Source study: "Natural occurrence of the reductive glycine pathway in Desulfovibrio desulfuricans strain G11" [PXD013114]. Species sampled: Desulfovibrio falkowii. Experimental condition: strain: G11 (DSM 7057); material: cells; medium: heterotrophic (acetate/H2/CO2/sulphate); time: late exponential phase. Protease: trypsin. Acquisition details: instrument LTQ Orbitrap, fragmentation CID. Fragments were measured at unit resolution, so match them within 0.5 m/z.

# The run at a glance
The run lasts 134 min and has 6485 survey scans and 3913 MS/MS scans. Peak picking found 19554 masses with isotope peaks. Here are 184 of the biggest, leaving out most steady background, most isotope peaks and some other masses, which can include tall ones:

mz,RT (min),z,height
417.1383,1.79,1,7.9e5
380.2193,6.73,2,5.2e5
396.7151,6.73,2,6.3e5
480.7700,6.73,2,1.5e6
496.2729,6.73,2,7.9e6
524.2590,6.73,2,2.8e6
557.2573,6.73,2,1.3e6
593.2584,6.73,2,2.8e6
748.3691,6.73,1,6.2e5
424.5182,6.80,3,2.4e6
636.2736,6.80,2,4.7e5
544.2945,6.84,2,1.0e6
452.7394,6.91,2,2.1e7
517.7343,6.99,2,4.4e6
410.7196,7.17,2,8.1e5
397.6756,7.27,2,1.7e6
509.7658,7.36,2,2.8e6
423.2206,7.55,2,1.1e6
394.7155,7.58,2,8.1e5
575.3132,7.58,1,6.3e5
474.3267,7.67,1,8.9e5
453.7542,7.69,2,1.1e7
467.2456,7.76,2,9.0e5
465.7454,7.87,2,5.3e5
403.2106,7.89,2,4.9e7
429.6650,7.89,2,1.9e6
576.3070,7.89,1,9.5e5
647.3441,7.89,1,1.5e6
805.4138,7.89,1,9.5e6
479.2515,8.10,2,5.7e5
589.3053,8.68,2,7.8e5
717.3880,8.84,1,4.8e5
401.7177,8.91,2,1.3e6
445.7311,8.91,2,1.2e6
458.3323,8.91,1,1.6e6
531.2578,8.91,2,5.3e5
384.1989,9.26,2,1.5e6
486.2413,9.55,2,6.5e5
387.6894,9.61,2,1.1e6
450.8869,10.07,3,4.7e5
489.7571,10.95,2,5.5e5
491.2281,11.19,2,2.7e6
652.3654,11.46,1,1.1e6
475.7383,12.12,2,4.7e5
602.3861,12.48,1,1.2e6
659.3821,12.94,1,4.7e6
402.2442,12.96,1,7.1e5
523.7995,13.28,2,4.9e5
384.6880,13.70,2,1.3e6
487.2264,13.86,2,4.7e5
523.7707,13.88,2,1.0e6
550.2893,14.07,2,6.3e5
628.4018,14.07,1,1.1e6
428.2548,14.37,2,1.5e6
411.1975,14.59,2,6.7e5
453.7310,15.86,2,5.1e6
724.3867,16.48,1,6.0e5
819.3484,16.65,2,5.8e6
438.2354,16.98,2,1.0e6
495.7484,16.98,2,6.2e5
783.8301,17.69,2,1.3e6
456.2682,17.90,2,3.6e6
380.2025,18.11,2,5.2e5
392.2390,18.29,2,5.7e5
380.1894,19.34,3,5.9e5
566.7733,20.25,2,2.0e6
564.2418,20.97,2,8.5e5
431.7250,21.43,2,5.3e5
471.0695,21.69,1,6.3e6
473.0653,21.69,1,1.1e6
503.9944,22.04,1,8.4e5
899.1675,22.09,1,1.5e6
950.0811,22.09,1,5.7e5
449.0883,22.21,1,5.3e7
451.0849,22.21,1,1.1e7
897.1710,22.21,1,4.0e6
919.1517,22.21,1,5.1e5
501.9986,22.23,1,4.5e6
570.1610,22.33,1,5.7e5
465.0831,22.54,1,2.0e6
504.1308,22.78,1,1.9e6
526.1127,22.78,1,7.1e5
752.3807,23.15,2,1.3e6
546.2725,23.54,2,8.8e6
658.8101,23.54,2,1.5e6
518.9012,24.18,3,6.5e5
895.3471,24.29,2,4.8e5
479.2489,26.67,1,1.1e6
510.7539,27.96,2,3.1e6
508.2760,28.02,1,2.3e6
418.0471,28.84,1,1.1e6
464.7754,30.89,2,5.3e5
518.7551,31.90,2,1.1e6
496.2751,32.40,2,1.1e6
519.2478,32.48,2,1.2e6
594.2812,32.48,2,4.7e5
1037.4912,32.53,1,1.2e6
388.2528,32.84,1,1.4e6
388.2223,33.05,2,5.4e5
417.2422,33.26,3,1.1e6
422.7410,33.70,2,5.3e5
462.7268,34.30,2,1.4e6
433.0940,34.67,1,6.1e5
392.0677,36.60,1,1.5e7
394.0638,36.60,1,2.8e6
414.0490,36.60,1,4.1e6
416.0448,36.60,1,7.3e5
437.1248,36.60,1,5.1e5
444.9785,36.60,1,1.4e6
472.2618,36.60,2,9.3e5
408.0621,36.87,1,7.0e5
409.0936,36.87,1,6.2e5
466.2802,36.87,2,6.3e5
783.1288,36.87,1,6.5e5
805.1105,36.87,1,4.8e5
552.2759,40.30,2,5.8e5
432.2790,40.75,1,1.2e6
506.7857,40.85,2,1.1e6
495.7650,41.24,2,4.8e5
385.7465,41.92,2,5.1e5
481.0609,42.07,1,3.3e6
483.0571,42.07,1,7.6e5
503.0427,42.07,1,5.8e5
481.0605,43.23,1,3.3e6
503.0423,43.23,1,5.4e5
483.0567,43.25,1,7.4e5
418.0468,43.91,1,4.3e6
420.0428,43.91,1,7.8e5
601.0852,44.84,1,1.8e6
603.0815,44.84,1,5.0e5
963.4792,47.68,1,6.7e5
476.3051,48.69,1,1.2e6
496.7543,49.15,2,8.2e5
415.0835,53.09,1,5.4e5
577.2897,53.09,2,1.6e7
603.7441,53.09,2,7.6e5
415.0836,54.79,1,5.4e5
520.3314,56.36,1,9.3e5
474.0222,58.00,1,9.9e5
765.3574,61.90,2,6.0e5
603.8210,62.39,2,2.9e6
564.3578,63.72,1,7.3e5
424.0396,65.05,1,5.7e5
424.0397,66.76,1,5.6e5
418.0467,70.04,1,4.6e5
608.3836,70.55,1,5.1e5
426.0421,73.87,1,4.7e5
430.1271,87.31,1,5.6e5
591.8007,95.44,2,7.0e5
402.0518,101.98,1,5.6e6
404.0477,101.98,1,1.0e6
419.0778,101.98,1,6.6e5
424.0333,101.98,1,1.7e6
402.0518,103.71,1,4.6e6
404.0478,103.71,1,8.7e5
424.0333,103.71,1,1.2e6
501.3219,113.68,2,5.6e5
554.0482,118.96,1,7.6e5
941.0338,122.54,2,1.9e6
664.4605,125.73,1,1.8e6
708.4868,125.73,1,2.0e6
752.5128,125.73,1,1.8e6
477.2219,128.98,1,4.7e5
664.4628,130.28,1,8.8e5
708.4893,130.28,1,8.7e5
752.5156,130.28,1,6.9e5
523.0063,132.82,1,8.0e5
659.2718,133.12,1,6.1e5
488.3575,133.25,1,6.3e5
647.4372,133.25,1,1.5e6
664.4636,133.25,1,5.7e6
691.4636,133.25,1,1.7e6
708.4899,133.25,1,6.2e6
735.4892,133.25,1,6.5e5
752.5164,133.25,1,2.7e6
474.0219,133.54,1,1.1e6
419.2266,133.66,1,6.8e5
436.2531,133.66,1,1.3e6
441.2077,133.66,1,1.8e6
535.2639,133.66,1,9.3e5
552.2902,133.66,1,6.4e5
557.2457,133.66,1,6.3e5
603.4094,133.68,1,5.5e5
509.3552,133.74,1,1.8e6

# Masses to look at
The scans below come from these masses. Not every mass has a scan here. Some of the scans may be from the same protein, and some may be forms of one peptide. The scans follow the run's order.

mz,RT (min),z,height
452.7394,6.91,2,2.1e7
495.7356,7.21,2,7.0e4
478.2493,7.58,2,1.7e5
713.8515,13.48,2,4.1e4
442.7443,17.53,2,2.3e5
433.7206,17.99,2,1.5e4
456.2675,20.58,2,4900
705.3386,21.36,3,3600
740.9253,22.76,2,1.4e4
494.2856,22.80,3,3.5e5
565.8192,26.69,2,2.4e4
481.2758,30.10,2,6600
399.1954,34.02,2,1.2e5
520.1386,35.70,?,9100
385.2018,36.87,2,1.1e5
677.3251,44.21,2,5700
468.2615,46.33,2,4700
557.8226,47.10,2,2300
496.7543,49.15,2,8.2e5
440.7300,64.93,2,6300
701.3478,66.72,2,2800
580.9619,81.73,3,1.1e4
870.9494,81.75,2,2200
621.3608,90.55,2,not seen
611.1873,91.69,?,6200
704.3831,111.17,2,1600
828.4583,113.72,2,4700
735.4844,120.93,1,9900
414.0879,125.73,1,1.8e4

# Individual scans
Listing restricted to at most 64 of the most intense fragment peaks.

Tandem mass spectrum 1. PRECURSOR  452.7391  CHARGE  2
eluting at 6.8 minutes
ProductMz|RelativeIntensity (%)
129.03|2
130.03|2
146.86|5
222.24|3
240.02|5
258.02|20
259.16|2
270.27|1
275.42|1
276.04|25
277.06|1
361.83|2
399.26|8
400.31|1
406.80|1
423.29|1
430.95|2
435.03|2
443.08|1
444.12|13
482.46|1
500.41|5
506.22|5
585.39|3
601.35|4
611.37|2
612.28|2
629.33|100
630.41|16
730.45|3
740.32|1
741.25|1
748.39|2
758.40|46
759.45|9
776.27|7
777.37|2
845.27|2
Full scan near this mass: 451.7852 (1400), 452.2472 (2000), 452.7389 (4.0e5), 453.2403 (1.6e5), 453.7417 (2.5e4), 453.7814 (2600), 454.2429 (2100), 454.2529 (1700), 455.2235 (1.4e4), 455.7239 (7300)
Leading candidate: RLETEEK (very strong, 99%)
From: Co-chaperonin GroES (groES, A0ABQ0E6B4)
Peak assignments: 629.33 is b5, 758.40 is b6, 276.04 is y2, 258.02 is y2-H2O, 630.41 is b5 M+1, 759.45 is b6 M+1, 399.26 is b3, 500.41 is b4, 506.22 is y4, 601.35 is a5, 612.28 is b5-NH3, 130.03 is y1-NH3, 748.39 is y6, 611.37 is b5-H2O, 400.31 is b3 M+1

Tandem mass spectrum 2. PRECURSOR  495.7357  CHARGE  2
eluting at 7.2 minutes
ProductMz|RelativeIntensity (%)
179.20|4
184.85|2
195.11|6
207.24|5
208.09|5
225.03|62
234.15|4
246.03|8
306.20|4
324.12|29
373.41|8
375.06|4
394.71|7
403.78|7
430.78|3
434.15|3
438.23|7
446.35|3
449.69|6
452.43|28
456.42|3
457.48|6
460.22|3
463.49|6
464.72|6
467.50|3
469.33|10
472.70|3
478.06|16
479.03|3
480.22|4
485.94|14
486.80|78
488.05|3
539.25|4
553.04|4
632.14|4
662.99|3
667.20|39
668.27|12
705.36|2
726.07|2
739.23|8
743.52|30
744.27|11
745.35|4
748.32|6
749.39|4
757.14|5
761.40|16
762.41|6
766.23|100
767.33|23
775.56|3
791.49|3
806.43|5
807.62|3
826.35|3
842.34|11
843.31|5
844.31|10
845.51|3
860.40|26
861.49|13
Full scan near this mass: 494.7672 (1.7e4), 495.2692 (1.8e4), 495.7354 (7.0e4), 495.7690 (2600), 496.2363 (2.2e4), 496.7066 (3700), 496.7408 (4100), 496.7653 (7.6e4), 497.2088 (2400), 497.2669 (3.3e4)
Leading candidate: SHVNTSMSK (very strong, 99%)
From: Branched-chain-amino-acid aminotransferase (ilvE, A0ABQ0E4C3)
Peak assignments: 766.23 is y7, 486.80 is precursor-H2O(2+), 225.03 is b2, 667.20 is y6, 324.12 is b3, 452.43 is y8(2+) or y4, 767.33 is y7 M+1, 668.27 is y6 M+1, 844.31 is b8, 739.23 is b7-H2O, 438.23 is b4, 748.32 is y7-H2O, 757.14 is b7, 306.20 is b3-H2O, 234.15 is y2, 539.25 is b5, 434.15 is y4-H2O, 826.35 is b8-H2O

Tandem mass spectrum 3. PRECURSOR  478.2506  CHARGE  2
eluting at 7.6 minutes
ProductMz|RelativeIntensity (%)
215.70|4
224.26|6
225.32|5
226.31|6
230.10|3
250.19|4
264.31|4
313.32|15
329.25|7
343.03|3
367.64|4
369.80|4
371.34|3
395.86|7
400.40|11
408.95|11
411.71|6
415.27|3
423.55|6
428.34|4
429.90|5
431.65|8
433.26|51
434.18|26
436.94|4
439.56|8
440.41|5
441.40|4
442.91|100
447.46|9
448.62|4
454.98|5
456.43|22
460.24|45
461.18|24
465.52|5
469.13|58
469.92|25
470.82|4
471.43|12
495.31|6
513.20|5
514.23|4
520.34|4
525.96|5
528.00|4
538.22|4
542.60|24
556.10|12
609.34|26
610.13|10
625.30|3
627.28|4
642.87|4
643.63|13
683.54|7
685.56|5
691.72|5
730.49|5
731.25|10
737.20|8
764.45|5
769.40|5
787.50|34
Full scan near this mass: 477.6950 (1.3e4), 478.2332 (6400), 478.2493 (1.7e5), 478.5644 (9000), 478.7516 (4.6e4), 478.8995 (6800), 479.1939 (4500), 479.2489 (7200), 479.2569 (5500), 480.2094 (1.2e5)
Leading candidate: APGSTAAAGPR (very strong, 99%)
From: VCBS repeat-containing protein (Defa_27800, A0ABQ0EC21)
Peak assignments: 442.91 is y10(2+), 469.13 is precursor-H2O(2+), 787.50 is y9, 609.34 is b8-H2O, 542.60 is y6, 313.32 is b4, 643.63 is y7, 471.43 is y5, 400.40 is y4, 329.25 is y3, 226.31 is b3, 730.49 is y8

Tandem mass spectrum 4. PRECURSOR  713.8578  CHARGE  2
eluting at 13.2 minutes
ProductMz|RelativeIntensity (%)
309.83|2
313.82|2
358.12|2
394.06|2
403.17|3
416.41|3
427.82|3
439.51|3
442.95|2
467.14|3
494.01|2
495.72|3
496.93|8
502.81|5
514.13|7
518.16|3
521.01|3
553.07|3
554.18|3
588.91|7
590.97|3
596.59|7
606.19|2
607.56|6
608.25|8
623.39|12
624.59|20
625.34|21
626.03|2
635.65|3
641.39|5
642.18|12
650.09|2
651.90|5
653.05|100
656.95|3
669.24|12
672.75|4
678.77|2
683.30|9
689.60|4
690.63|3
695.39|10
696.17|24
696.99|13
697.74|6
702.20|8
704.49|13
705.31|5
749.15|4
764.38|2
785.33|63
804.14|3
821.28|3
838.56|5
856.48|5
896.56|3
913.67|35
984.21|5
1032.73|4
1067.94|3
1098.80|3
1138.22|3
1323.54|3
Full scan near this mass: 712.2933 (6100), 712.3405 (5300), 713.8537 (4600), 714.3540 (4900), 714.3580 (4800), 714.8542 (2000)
Leading candidate: LTNNAGAPVADNNR (very strong, 99%)
From: Catalase (Defa_08420, A0ABQ0E6I3)
Peak assignments: 785.33 is y7, 913.67 is y9, 625.34 is b7-NH3, 704.49 is precursor-H2O(2+), 642.18 is b7, 514.13 is b5, 856.48 is y8, 518.16 is y4, 554.18 is b6-NH3, 821.28 is b9-NH3, 403.17 is y3, 553.07 is b6-H2O

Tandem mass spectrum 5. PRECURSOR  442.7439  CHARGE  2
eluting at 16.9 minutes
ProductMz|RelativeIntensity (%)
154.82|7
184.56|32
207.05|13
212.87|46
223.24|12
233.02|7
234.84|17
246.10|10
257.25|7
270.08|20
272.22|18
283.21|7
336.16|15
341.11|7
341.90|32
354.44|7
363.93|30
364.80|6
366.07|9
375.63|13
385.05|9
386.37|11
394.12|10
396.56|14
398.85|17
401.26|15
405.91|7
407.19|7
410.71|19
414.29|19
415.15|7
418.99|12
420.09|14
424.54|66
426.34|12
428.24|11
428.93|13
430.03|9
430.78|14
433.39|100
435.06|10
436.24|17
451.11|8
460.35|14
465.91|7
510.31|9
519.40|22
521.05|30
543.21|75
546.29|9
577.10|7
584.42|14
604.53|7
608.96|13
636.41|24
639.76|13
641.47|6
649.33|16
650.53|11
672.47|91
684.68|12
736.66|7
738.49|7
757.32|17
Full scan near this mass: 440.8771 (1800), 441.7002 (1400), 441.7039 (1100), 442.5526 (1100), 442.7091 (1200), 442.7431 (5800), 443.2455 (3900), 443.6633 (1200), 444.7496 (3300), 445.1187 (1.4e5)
Leading candidate: VLEPAEAR (strong, 95%)
From: Uncharacterized protein (Defa_00610, A0ABQ0E4B1)
Peak assignments: 433.39 is precursor-H2O(2+), 672.47 is y6, 543.21 is y5, 212.87 is b2, 341.90 is b3, 272.22 is y5(2+), 246.10 is y2, 510.31 is b5

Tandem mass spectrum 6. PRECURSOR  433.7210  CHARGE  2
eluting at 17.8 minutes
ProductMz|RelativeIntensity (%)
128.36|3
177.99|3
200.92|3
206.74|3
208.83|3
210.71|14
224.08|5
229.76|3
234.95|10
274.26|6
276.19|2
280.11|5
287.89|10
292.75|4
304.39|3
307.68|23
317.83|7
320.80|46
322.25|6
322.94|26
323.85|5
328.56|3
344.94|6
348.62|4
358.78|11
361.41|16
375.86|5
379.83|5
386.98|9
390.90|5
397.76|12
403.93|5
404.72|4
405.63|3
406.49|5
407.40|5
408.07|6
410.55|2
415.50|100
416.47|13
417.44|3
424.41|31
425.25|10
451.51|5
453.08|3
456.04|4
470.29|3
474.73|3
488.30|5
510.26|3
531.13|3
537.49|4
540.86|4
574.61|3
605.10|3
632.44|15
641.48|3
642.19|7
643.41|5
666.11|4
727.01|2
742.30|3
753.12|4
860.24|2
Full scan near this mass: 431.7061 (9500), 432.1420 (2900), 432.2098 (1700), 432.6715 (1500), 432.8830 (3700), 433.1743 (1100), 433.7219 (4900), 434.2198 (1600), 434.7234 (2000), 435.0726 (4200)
Leading candidate: no reliable match

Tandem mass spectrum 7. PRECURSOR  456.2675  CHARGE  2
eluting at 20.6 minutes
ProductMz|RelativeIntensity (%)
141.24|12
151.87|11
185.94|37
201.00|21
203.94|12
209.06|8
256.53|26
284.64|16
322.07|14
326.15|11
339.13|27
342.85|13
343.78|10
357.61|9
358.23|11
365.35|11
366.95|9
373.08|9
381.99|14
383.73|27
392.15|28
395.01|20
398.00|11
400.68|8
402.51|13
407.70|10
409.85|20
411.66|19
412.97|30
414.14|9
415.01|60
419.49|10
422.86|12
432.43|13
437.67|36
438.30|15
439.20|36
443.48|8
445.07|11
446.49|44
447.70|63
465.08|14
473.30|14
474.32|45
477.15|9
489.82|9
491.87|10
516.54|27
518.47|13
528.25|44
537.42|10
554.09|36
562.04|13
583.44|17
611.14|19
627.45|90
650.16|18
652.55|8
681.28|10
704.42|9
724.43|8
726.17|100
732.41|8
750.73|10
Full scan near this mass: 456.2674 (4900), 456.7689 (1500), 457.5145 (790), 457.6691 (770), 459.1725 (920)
Leading candidate: GQVVAVGPGK (very strong, 98%)
From: Co-chaperonin GroES (groES, A0ABQ0E6B4)
Peak assignments: 726.17 is y8, 627.45 is y7, 528.25 is y6, 185.94 is b2, 554.09 is b6, 611.14 is b7, 203.94 is y2, 366.95 is b4-NH3

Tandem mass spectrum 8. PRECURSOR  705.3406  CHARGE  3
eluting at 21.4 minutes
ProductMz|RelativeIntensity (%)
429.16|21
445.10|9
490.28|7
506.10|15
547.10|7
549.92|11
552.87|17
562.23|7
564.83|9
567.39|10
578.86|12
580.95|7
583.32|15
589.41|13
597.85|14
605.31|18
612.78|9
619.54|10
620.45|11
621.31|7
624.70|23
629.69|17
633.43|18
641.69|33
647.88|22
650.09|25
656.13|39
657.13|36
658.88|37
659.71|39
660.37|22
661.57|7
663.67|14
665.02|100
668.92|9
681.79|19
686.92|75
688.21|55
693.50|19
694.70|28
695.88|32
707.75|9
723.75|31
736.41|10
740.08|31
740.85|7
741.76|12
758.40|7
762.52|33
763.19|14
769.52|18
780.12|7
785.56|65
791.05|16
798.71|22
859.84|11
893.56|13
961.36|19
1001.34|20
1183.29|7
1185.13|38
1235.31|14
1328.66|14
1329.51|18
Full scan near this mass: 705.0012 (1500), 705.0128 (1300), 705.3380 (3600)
Leading candidate: SNDQNKLTNNAGAPVADNNR as its M+1 isotope (strong, 95%)
From: Catalase (Defa_08420, A0ABQ0E6I3)
Peak assignments: 665.02 is b13(2+), 785.56 is y7, 688.21 is y6, 762.52 is b15(2+), 798.71 is b16(2+), 629.69 is b12(2+), 1328.66 is b13, 597.85 is y12-H2O(2+), 589.41 is y5, 549.92 is y11(2+), 445.10 is b4, 1183.29 is b11-NH3

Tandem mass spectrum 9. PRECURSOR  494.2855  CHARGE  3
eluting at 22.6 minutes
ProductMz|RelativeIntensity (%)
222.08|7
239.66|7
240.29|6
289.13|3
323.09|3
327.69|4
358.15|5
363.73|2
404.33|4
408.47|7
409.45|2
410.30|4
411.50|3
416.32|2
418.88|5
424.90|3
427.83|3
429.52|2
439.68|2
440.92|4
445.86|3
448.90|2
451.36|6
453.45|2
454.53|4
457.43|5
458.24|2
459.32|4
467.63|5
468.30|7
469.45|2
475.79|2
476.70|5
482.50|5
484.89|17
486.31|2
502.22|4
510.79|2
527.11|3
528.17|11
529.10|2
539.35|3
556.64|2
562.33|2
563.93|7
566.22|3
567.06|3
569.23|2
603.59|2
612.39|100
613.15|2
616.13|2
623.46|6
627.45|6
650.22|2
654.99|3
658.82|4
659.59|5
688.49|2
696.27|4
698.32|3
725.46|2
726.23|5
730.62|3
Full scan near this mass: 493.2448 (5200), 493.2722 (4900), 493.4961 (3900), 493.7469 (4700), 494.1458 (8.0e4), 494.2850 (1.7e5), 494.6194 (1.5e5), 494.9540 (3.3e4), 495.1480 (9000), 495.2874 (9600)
Leading candidate: EKPSKGQVVAVGPGK (very strong, 99%)
From: Co-chaperonin GroES (groES, A0ABQ0E6B4)
Peak assignments: 612.39 is y13(2+), 528.17 is y6, 358.15 is y4, 529.10 is y6 M+1

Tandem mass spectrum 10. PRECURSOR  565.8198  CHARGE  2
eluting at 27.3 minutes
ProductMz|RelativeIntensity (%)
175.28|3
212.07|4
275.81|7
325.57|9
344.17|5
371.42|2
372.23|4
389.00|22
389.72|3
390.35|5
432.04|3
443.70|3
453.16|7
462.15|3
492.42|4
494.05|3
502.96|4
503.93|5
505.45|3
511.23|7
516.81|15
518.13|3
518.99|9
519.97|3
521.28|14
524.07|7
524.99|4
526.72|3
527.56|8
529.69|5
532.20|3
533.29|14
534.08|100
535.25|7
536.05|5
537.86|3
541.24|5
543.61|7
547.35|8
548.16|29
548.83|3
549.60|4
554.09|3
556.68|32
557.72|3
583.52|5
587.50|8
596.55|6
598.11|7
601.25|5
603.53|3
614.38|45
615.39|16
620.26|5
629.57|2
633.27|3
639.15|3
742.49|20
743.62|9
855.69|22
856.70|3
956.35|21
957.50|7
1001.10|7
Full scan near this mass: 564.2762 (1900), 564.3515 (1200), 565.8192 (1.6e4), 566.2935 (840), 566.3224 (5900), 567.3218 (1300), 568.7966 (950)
Leading candidate: M[Oxidation]KLKPLNDR (strong, 95%)
From: Co-chaperonin GroES (groES, A0ABQ0E6B4)
Peak assignments: 614.38 is y5 or b5, 556.68 is precursor-H2O(2+), 855.69 is y7, 389.00 is b3, 956.35 is b8, 742.49 is y6, 743.62 is y6 M+1, 957.50 is b8 M+1, 856.70 is y7 M+1

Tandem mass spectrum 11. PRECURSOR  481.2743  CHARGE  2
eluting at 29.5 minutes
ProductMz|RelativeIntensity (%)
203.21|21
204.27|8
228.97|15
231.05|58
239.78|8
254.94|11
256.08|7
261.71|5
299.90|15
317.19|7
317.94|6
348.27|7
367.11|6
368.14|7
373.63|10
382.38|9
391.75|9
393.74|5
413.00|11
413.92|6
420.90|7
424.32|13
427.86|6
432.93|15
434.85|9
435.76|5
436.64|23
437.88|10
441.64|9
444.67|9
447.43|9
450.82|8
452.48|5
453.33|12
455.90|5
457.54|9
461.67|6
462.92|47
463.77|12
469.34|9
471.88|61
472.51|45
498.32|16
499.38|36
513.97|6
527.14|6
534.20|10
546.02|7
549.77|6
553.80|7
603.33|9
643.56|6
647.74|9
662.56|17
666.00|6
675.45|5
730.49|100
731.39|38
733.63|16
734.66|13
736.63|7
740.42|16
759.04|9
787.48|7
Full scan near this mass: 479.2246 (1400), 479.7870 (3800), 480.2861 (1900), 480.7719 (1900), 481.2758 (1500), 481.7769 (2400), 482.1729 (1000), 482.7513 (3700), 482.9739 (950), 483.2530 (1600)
Leading candidate: DLAYPVRK (moderate, 80%)
From: Small ribosomal subunit protein bS6 (rpsF, A0ABQ0E4M1), if the peptide is right
Peak assignments: 471.88 is precursor-H2O(2+), 462.92 is b4, 499.38 is y4, 228.97 is b2, 463.77 is b4 M+1

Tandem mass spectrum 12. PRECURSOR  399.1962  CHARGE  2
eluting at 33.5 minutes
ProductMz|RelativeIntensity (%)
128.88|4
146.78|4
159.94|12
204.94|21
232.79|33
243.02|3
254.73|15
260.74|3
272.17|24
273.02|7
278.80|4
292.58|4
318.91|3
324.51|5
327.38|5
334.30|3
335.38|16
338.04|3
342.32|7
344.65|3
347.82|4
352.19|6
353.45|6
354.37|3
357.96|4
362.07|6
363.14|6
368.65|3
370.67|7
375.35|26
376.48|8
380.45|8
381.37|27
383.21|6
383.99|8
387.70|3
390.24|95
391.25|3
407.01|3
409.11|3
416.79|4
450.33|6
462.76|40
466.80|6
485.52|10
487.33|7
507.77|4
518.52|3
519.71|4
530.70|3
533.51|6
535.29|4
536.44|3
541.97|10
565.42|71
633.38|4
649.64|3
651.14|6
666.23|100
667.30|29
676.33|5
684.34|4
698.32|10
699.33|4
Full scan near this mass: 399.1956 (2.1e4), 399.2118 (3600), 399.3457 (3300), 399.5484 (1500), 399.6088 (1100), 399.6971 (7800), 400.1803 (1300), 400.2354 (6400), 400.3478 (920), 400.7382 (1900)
Leading candidate: MTDGVFK (moderate, 75%)
From: Small ribosomal subunit protein bS6 (rpsF, A0ABQ0E4M1), if the peptide is right
Peak assignments: 666.23 is y6, 390.24 is precursor-H2O(2+), 565.42 is y5, 232.79 is b2, 667.30 is y6 M+1, 375.35 is y3-H2O, 204.94 is a2, 376.48 is y3-H2O M+1, 450.33 is y4, 651.14 is b6

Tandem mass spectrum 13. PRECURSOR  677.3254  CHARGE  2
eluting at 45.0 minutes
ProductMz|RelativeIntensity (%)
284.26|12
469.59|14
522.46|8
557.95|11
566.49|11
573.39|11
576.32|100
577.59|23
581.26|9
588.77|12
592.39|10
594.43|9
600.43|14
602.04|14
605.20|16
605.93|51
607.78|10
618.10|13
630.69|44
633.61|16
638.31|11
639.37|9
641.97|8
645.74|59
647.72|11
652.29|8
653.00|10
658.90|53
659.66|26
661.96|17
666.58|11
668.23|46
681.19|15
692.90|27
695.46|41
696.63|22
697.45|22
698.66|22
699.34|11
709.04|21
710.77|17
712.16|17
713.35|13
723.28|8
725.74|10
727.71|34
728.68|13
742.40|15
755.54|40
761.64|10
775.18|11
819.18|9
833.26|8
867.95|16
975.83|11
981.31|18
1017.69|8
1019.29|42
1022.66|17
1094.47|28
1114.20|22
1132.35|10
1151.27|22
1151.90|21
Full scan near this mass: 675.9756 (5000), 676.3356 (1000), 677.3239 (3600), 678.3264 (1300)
Leading candidate: TTGPEIYSDSVGK (strong, 90%)
From: Cysteine synthase (cysK, A0ABQ0EBV4)
Peak assignments: 576.32 is y11(2+), 668.23 is precursor-H2O(2+), 755.54 is y7, 1094.47 is y10, 592.39 is y6, 581.26 is b6-H2O

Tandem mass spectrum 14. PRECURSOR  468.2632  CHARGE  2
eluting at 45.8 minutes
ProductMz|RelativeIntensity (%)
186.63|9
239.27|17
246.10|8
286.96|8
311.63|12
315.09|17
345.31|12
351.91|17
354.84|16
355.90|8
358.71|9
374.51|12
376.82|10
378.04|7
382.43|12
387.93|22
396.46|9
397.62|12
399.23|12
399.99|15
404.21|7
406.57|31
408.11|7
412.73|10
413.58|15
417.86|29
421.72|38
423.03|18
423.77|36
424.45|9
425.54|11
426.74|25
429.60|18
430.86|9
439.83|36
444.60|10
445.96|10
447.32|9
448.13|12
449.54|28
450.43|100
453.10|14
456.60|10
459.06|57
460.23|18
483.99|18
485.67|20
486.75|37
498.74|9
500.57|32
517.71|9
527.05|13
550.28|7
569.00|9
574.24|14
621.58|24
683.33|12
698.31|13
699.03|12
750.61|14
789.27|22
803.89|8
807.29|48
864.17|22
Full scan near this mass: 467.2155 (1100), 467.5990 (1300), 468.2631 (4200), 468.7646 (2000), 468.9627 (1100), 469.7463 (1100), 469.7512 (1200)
Leading candidate: AGGEYLVVK (very strong, 99%)
From: Large ribosomal subunit protein uL10 (rplJ, A0ABQ0E692)
Peak assignments: 459.06 is precursor-H2O(2+), 807.29 is y7, 864.17 is y8, 789.27 is b8, 315.09 is b4, 345.31 is y3, 246.10 is y2, 404.21 is y7(2+)

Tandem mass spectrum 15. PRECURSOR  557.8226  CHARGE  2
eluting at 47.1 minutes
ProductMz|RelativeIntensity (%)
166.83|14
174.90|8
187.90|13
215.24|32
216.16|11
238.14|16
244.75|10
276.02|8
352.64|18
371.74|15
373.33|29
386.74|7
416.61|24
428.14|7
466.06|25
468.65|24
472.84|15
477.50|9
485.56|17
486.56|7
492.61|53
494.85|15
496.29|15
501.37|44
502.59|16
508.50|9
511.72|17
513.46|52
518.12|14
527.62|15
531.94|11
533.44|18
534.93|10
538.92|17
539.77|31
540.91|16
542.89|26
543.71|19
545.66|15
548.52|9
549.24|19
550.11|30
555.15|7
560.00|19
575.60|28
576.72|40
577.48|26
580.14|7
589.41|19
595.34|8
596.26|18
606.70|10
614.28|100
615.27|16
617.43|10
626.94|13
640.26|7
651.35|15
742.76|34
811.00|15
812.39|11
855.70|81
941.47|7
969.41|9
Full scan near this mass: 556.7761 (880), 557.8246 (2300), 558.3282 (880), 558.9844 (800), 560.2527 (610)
Relative to scan 10, the neutral mass is about 15.99 Da lighter. Shared peaks include scan 10's y6 and y7. Moved by the same mass: scan 10's b3 to 373.33.
Leading candidate: MKLKPLNDR (strong, 95%)
From: Co-chaperonin GroES (groES, A0ABQ0E6B4)
Peak assignments: 614.28 is y5, 855.70 is y7, 492.61 is y8(2+), 501.37 is b4, 742.76 is y6, 373.33 is b3, 549.24 is precursor-H2O(2+), 615.27 is y5 M+1

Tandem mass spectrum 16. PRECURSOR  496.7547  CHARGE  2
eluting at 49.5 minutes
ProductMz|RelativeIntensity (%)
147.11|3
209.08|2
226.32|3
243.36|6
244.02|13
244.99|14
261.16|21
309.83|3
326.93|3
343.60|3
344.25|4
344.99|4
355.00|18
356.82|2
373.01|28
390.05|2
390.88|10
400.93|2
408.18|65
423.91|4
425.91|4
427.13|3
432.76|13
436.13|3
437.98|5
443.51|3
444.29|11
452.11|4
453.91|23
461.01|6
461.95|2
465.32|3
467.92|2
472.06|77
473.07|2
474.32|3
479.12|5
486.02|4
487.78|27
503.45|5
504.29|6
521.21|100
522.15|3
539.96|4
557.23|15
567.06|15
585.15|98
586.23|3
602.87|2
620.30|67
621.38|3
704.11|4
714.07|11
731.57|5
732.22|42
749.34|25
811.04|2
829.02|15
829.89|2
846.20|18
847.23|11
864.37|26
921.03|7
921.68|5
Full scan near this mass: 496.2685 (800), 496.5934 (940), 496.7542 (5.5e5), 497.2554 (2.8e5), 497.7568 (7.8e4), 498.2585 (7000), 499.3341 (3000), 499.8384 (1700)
Leading candidate: AGDEVLFNK (very strong, 99%)
From: Co-chaperonin GroES (groES, A0ABQ0E6B4)
Peak assignments: 521.21 is y4, 585.15 is b6, 472.06 is b5, 620.30 is y5, 408.18 is y3, 732.22 is b7, 373.01 is b4, 487.78 is precursor-H2O(2+), 864.37 is y7, 749.34 is y6, 261.16 is y2 or y4(2+), 355.00 is b4-H2O, 846.20 is b8, 557.23 is a6, 432.76 is y7(2+), 244.02 is b3, 847.23 is b8 M+1, 504.29 is y4-NH3, 522.15 is y4 M+1, 621.38 is y5 M+1, 147.11 is y1, 586.23 is b6 M+1, 473.07 is b5 M+1, 390.05 is y3-H2O

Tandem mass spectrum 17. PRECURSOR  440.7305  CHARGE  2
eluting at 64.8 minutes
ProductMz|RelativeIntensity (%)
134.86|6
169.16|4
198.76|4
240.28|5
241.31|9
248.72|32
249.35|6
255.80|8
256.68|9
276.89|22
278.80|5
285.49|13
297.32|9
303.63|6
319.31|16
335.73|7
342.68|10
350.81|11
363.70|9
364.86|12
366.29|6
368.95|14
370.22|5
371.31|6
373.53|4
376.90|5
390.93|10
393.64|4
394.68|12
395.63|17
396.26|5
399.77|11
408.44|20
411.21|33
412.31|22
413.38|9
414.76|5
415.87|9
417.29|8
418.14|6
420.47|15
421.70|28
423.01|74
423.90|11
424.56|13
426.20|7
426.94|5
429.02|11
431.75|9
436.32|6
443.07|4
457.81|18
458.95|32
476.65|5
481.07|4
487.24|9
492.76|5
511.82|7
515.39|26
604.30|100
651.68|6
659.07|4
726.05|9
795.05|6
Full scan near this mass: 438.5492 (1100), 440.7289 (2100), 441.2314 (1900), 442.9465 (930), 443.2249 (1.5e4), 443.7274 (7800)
Leading candidate: YIWVDGK (moderate, 80%)
From: Branched-chain-amino-acid aminotransferase (ilvE, A0ABQ0E4C3), if the peptide is right
Peak assignments: 604.30 is y5, 319.31 is y3, 431.75 is precursor-H2O(2+)

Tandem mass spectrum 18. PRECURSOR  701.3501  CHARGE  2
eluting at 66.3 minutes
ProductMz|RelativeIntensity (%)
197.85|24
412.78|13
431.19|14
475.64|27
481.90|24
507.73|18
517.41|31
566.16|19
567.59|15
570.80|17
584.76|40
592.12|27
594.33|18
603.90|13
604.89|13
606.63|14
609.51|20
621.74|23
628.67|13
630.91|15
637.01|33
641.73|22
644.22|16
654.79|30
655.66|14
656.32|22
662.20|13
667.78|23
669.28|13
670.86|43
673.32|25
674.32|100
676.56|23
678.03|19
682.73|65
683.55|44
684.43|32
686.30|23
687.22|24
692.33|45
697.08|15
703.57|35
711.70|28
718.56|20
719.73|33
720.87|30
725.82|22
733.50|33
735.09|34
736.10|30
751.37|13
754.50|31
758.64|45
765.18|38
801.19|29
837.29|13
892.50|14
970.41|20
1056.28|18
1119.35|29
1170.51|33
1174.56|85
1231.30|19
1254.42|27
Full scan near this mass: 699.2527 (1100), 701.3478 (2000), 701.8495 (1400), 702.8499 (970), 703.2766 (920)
Leading candidate: NLTDAEAQDLVGR (strong, 90%)
From: Catalase (Defa_08420, A0ABQ0E6I3)
Peak assignments: 1174.56 is y11, 758.64 is y7, 692.33 is precursor-H2O(2+), 1170.51 is b11, 687.22 is y6, 644.22 is b6, 669.28 is y6-H2O

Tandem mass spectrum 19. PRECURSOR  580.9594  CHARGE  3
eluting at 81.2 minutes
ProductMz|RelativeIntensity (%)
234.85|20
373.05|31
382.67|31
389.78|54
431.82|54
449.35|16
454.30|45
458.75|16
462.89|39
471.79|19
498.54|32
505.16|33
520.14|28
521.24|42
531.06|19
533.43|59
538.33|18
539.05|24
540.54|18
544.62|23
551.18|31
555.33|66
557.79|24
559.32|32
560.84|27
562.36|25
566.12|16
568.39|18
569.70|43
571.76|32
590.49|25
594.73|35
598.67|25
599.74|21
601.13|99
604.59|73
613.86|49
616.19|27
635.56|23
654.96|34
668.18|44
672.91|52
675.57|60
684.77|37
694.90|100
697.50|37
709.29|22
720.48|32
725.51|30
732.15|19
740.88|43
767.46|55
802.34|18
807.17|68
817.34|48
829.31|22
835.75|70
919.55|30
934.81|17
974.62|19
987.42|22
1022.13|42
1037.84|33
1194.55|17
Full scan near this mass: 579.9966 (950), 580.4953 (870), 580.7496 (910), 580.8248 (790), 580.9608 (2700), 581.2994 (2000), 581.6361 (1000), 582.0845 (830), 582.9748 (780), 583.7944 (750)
Leading candidate: AGDEVLFNKYAGTEVK (strong, 90%)
From: Co-chaperonin GroES (groES, A0ABQ0E6B4)
Peak assignments: 604.59 is y6, 835.75 is y15(2+), 807.17 is y14(2+), 533.43 is y5, 767.46 is y7, 569.70 is b10(2+), 373.05 is b4, 635.56 is y11(2+), 974.62 is b9

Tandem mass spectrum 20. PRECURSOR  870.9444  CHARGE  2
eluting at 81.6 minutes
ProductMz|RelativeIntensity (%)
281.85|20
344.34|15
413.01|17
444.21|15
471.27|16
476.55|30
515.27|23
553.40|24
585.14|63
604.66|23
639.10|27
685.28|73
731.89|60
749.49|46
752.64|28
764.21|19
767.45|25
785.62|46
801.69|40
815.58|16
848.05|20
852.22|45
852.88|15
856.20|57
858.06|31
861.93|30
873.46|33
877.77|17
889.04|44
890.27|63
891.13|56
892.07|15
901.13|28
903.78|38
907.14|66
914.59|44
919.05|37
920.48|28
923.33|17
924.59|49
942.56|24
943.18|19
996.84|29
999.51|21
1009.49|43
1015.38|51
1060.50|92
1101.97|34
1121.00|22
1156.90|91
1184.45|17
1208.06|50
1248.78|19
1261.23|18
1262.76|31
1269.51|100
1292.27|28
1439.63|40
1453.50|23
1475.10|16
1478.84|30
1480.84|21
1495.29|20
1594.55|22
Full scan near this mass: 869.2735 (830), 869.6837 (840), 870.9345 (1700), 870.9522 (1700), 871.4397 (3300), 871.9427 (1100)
Compared with scan 16, this peptide measures about 748.38 Da heavier. Recurring here: scan 16's b6. Moved by the same mass: that scan's b8 to 1594.55 (b15 here), y4 to 1269.51 (y11 here).
Leading candidate: AGDEVLFNKYAGTEVK (very strong, 99%)
From: Co-chaperonin GroES (groES, A0ABQ0E6B4)
Peak assignments: 1269.51 is y11, 685.28 is y12(2+), 585.14 is b6, 749.49 is y13(2+), 1009.49 is y9, 861.93 is precursor-H2O(2+), 767.45 is y7, 515.27 is y5-H2O, 1594.55 is b15, 444.21 is a5

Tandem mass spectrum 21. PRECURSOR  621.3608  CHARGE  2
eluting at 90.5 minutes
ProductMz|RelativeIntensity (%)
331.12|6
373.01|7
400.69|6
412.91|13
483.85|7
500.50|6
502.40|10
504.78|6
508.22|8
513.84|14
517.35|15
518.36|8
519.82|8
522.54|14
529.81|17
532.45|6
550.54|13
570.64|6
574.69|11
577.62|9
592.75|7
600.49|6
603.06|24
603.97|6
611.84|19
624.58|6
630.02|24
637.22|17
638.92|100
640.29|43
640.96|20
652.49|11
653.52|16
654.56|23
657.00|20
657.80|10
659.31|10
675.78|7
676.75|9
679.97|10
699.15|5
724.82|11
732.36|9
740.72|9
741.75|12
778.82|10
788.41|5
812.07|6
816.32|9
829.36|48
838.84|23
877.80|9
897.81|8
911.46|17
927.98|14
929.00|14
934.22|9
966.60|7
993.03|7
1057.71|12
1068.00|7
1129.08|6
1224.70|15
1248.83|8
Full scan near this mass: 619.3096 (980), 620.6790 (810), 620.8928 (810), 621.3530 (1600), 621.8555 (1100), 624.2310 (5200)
Leading candidate: ALEVAQIDALAK (very strong, 98%)
From: Large ribosomal subunit protein uL10 (rplJ, A0ABQ0E692)
Peak assignments: 829.36 is y8, 911.46 is b9, 517.35 is y5, 1057.71 is y10, 331.12 is y3

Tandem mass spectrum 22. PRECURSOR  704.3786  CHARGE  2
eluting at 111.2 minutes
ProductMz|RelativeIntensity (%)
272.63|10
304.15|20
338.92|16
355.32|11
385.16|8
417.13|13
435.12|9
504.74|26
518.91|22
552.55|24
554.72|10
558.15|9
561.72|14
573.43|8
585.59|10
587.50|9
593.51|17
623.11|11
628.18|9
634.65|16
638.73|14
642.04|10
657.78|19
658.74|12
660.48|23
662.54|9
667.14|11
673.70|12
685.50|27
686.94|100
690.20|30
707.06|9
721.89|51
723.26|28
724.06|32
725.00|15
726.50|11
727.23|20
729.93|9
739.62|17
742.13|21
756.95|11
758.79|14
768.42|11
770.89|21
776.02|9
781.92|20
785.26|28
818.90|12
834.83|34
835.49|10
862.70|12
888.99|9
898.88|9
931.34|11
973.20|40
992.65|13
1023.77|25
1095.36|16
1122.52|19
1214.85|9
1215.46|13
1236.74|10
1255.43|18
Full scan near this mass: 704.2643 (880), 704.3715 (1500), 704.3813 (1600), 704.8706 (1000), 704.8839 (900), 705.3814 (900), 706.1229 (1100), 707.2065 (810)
Leading candidate: EGVVSTFTGIIER (strong, 90%)
From: Small ribosomal subunit protein bS6 (rpsF, A0ABQ0E4M1)
Peak assignments: 304.15 is y2, 1122.52 is y10, 417.13 is y3, 835.49 is y7, 587.50 is y5, 385.16 is b4, 573.43 is b6

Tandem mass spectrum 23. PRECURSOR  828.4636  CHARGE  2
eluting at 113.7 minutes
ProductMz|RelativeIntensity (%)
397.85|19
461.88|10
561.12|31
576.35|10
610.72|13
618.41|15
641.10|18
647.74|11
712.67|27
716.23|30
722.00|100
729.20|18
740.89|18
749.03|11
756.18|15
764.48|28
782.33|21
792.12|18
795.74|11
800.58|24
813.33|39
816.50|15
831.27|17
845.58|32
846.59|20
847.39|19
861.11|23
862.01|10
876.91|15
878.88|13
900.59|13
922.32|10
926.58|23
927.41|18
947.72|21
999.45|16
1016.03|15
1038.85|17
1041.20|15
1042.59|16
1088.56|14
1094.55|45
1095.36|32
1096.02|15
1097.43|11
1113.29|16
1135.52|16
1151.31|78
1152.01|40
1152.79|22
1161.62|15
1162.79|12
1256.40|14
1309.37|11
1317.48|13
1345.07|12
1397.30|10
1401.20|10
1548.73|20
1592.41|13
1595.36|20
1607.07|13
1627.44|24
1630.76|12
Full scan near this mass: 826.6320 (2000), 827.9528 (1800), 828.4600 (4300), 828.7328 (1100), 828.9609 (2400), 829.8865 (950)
Leading candidate: LVYQGPAPLVAELER as its M+1 isotope (moderate, 70%)
From: Small ribosomal subunit protein bS6 (rpsF, A0ABQ0E4M1), if the peptide is right
Peak assignments: 722.00 is y13(2+), 1151.31 is y11, 1094.55 is y10, 1095.36 is y10 M+1, 561.12 is b5, 716.23 is y6, 926.58 is y8, 641.10 is b6-NH3, 729.20 is b7, 922.32 is b9-NH3, 576.35 is y11(2+)

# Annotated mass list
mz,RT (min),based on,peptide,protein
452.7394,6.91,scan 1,RLETEEK,groES
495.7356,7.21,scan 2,SHVNTSMSK,ilvE
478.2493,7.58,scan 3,APGSTAAAGPR,VCBS repeat-containing protein (A0ABQ0EC21)
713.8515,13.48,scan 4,LTNNAGAPVADNNR,Catalase (A0ABQ0E6I3)
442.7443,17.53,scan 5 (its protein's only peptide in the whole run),VLEPAEAR,Uncharacterized protein (A0ABQ0E4B1) (rests on one peptide)
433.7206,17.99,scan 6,not assigned,-
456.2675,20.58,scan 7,GQVVAVGPGK,groES
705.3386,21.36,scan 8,SNDQNKLTNNAGAPVADNNR as its M+1 isotope,Catalase (A0ABQ0E6I3)
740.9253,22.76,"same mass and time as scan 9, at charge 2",EKPSKGQVVAVGPGK,groES
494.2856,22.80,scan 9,EKPSKGQVVAVGPGK,groES
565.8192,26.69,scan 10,M[Oxidation]KLKPLNDR,groES
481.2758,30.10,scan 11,DLAYPVRK (uncertain),"rpsF, if the peptide is right"
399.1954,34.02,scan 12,MTDGVFK (uncertain),"rpsF, if the peptide is right"
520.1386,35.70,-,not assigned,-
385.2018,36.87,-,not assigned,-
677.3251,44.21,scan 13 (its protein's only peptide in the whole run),TTGPEIYSDSVGK,cysK (rests on one peptide)
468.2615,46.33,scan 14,AGGEYLVVK,rplJ
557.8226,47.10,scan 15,MKLKPLNDR,groES
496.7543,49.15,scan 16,AGDEVLFNK,groES
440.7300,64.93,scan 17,YIWVDGK (uncertain),"ilvE, if the peptide is right"
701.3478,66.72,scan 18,NLTDAEAQDLVGR,Catalase (A0ABQ0E6I3)
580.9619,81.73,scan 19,AGDEVLFNKYAGTEVK,groES
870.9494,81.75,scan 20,AGDEVLFNKYAGTEVK,groES
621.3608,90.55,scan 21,ALEVAQIDALAK,rplJ
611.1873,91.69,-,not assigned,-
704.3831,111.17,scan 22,EGVVSTFTGIIER,rpsF
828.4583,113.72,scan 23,LVYQGPAPLVAELER as its M+1 isotope (uncertain),"rpsF, if the peptide is right"
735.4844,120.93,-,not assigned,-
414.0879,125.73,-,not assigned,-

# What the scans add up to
- Scans 1, 7, 9, 10, 15, 16, 19 and 20: 6 peptides of Co-chaperonin GroES (groES, A0ABQ0E6B4). These scans cover residues 1-9, 14-20, 33-47 and 61-76 of its 95 residues.
- Scans 4, 8 and 18: 3 peptides of Catalase (Defa_08420, A0ABQ0E6I3). These scans cover residues 2-21 and 225-237 of its 485 residues.
- Scans 14 and 21: 2 peptides of Large ribosomal subunit protein uL10 (rplJ, A0ABQ0E692). These scans cover residues 46-54 and 115-126 of its 174 residues.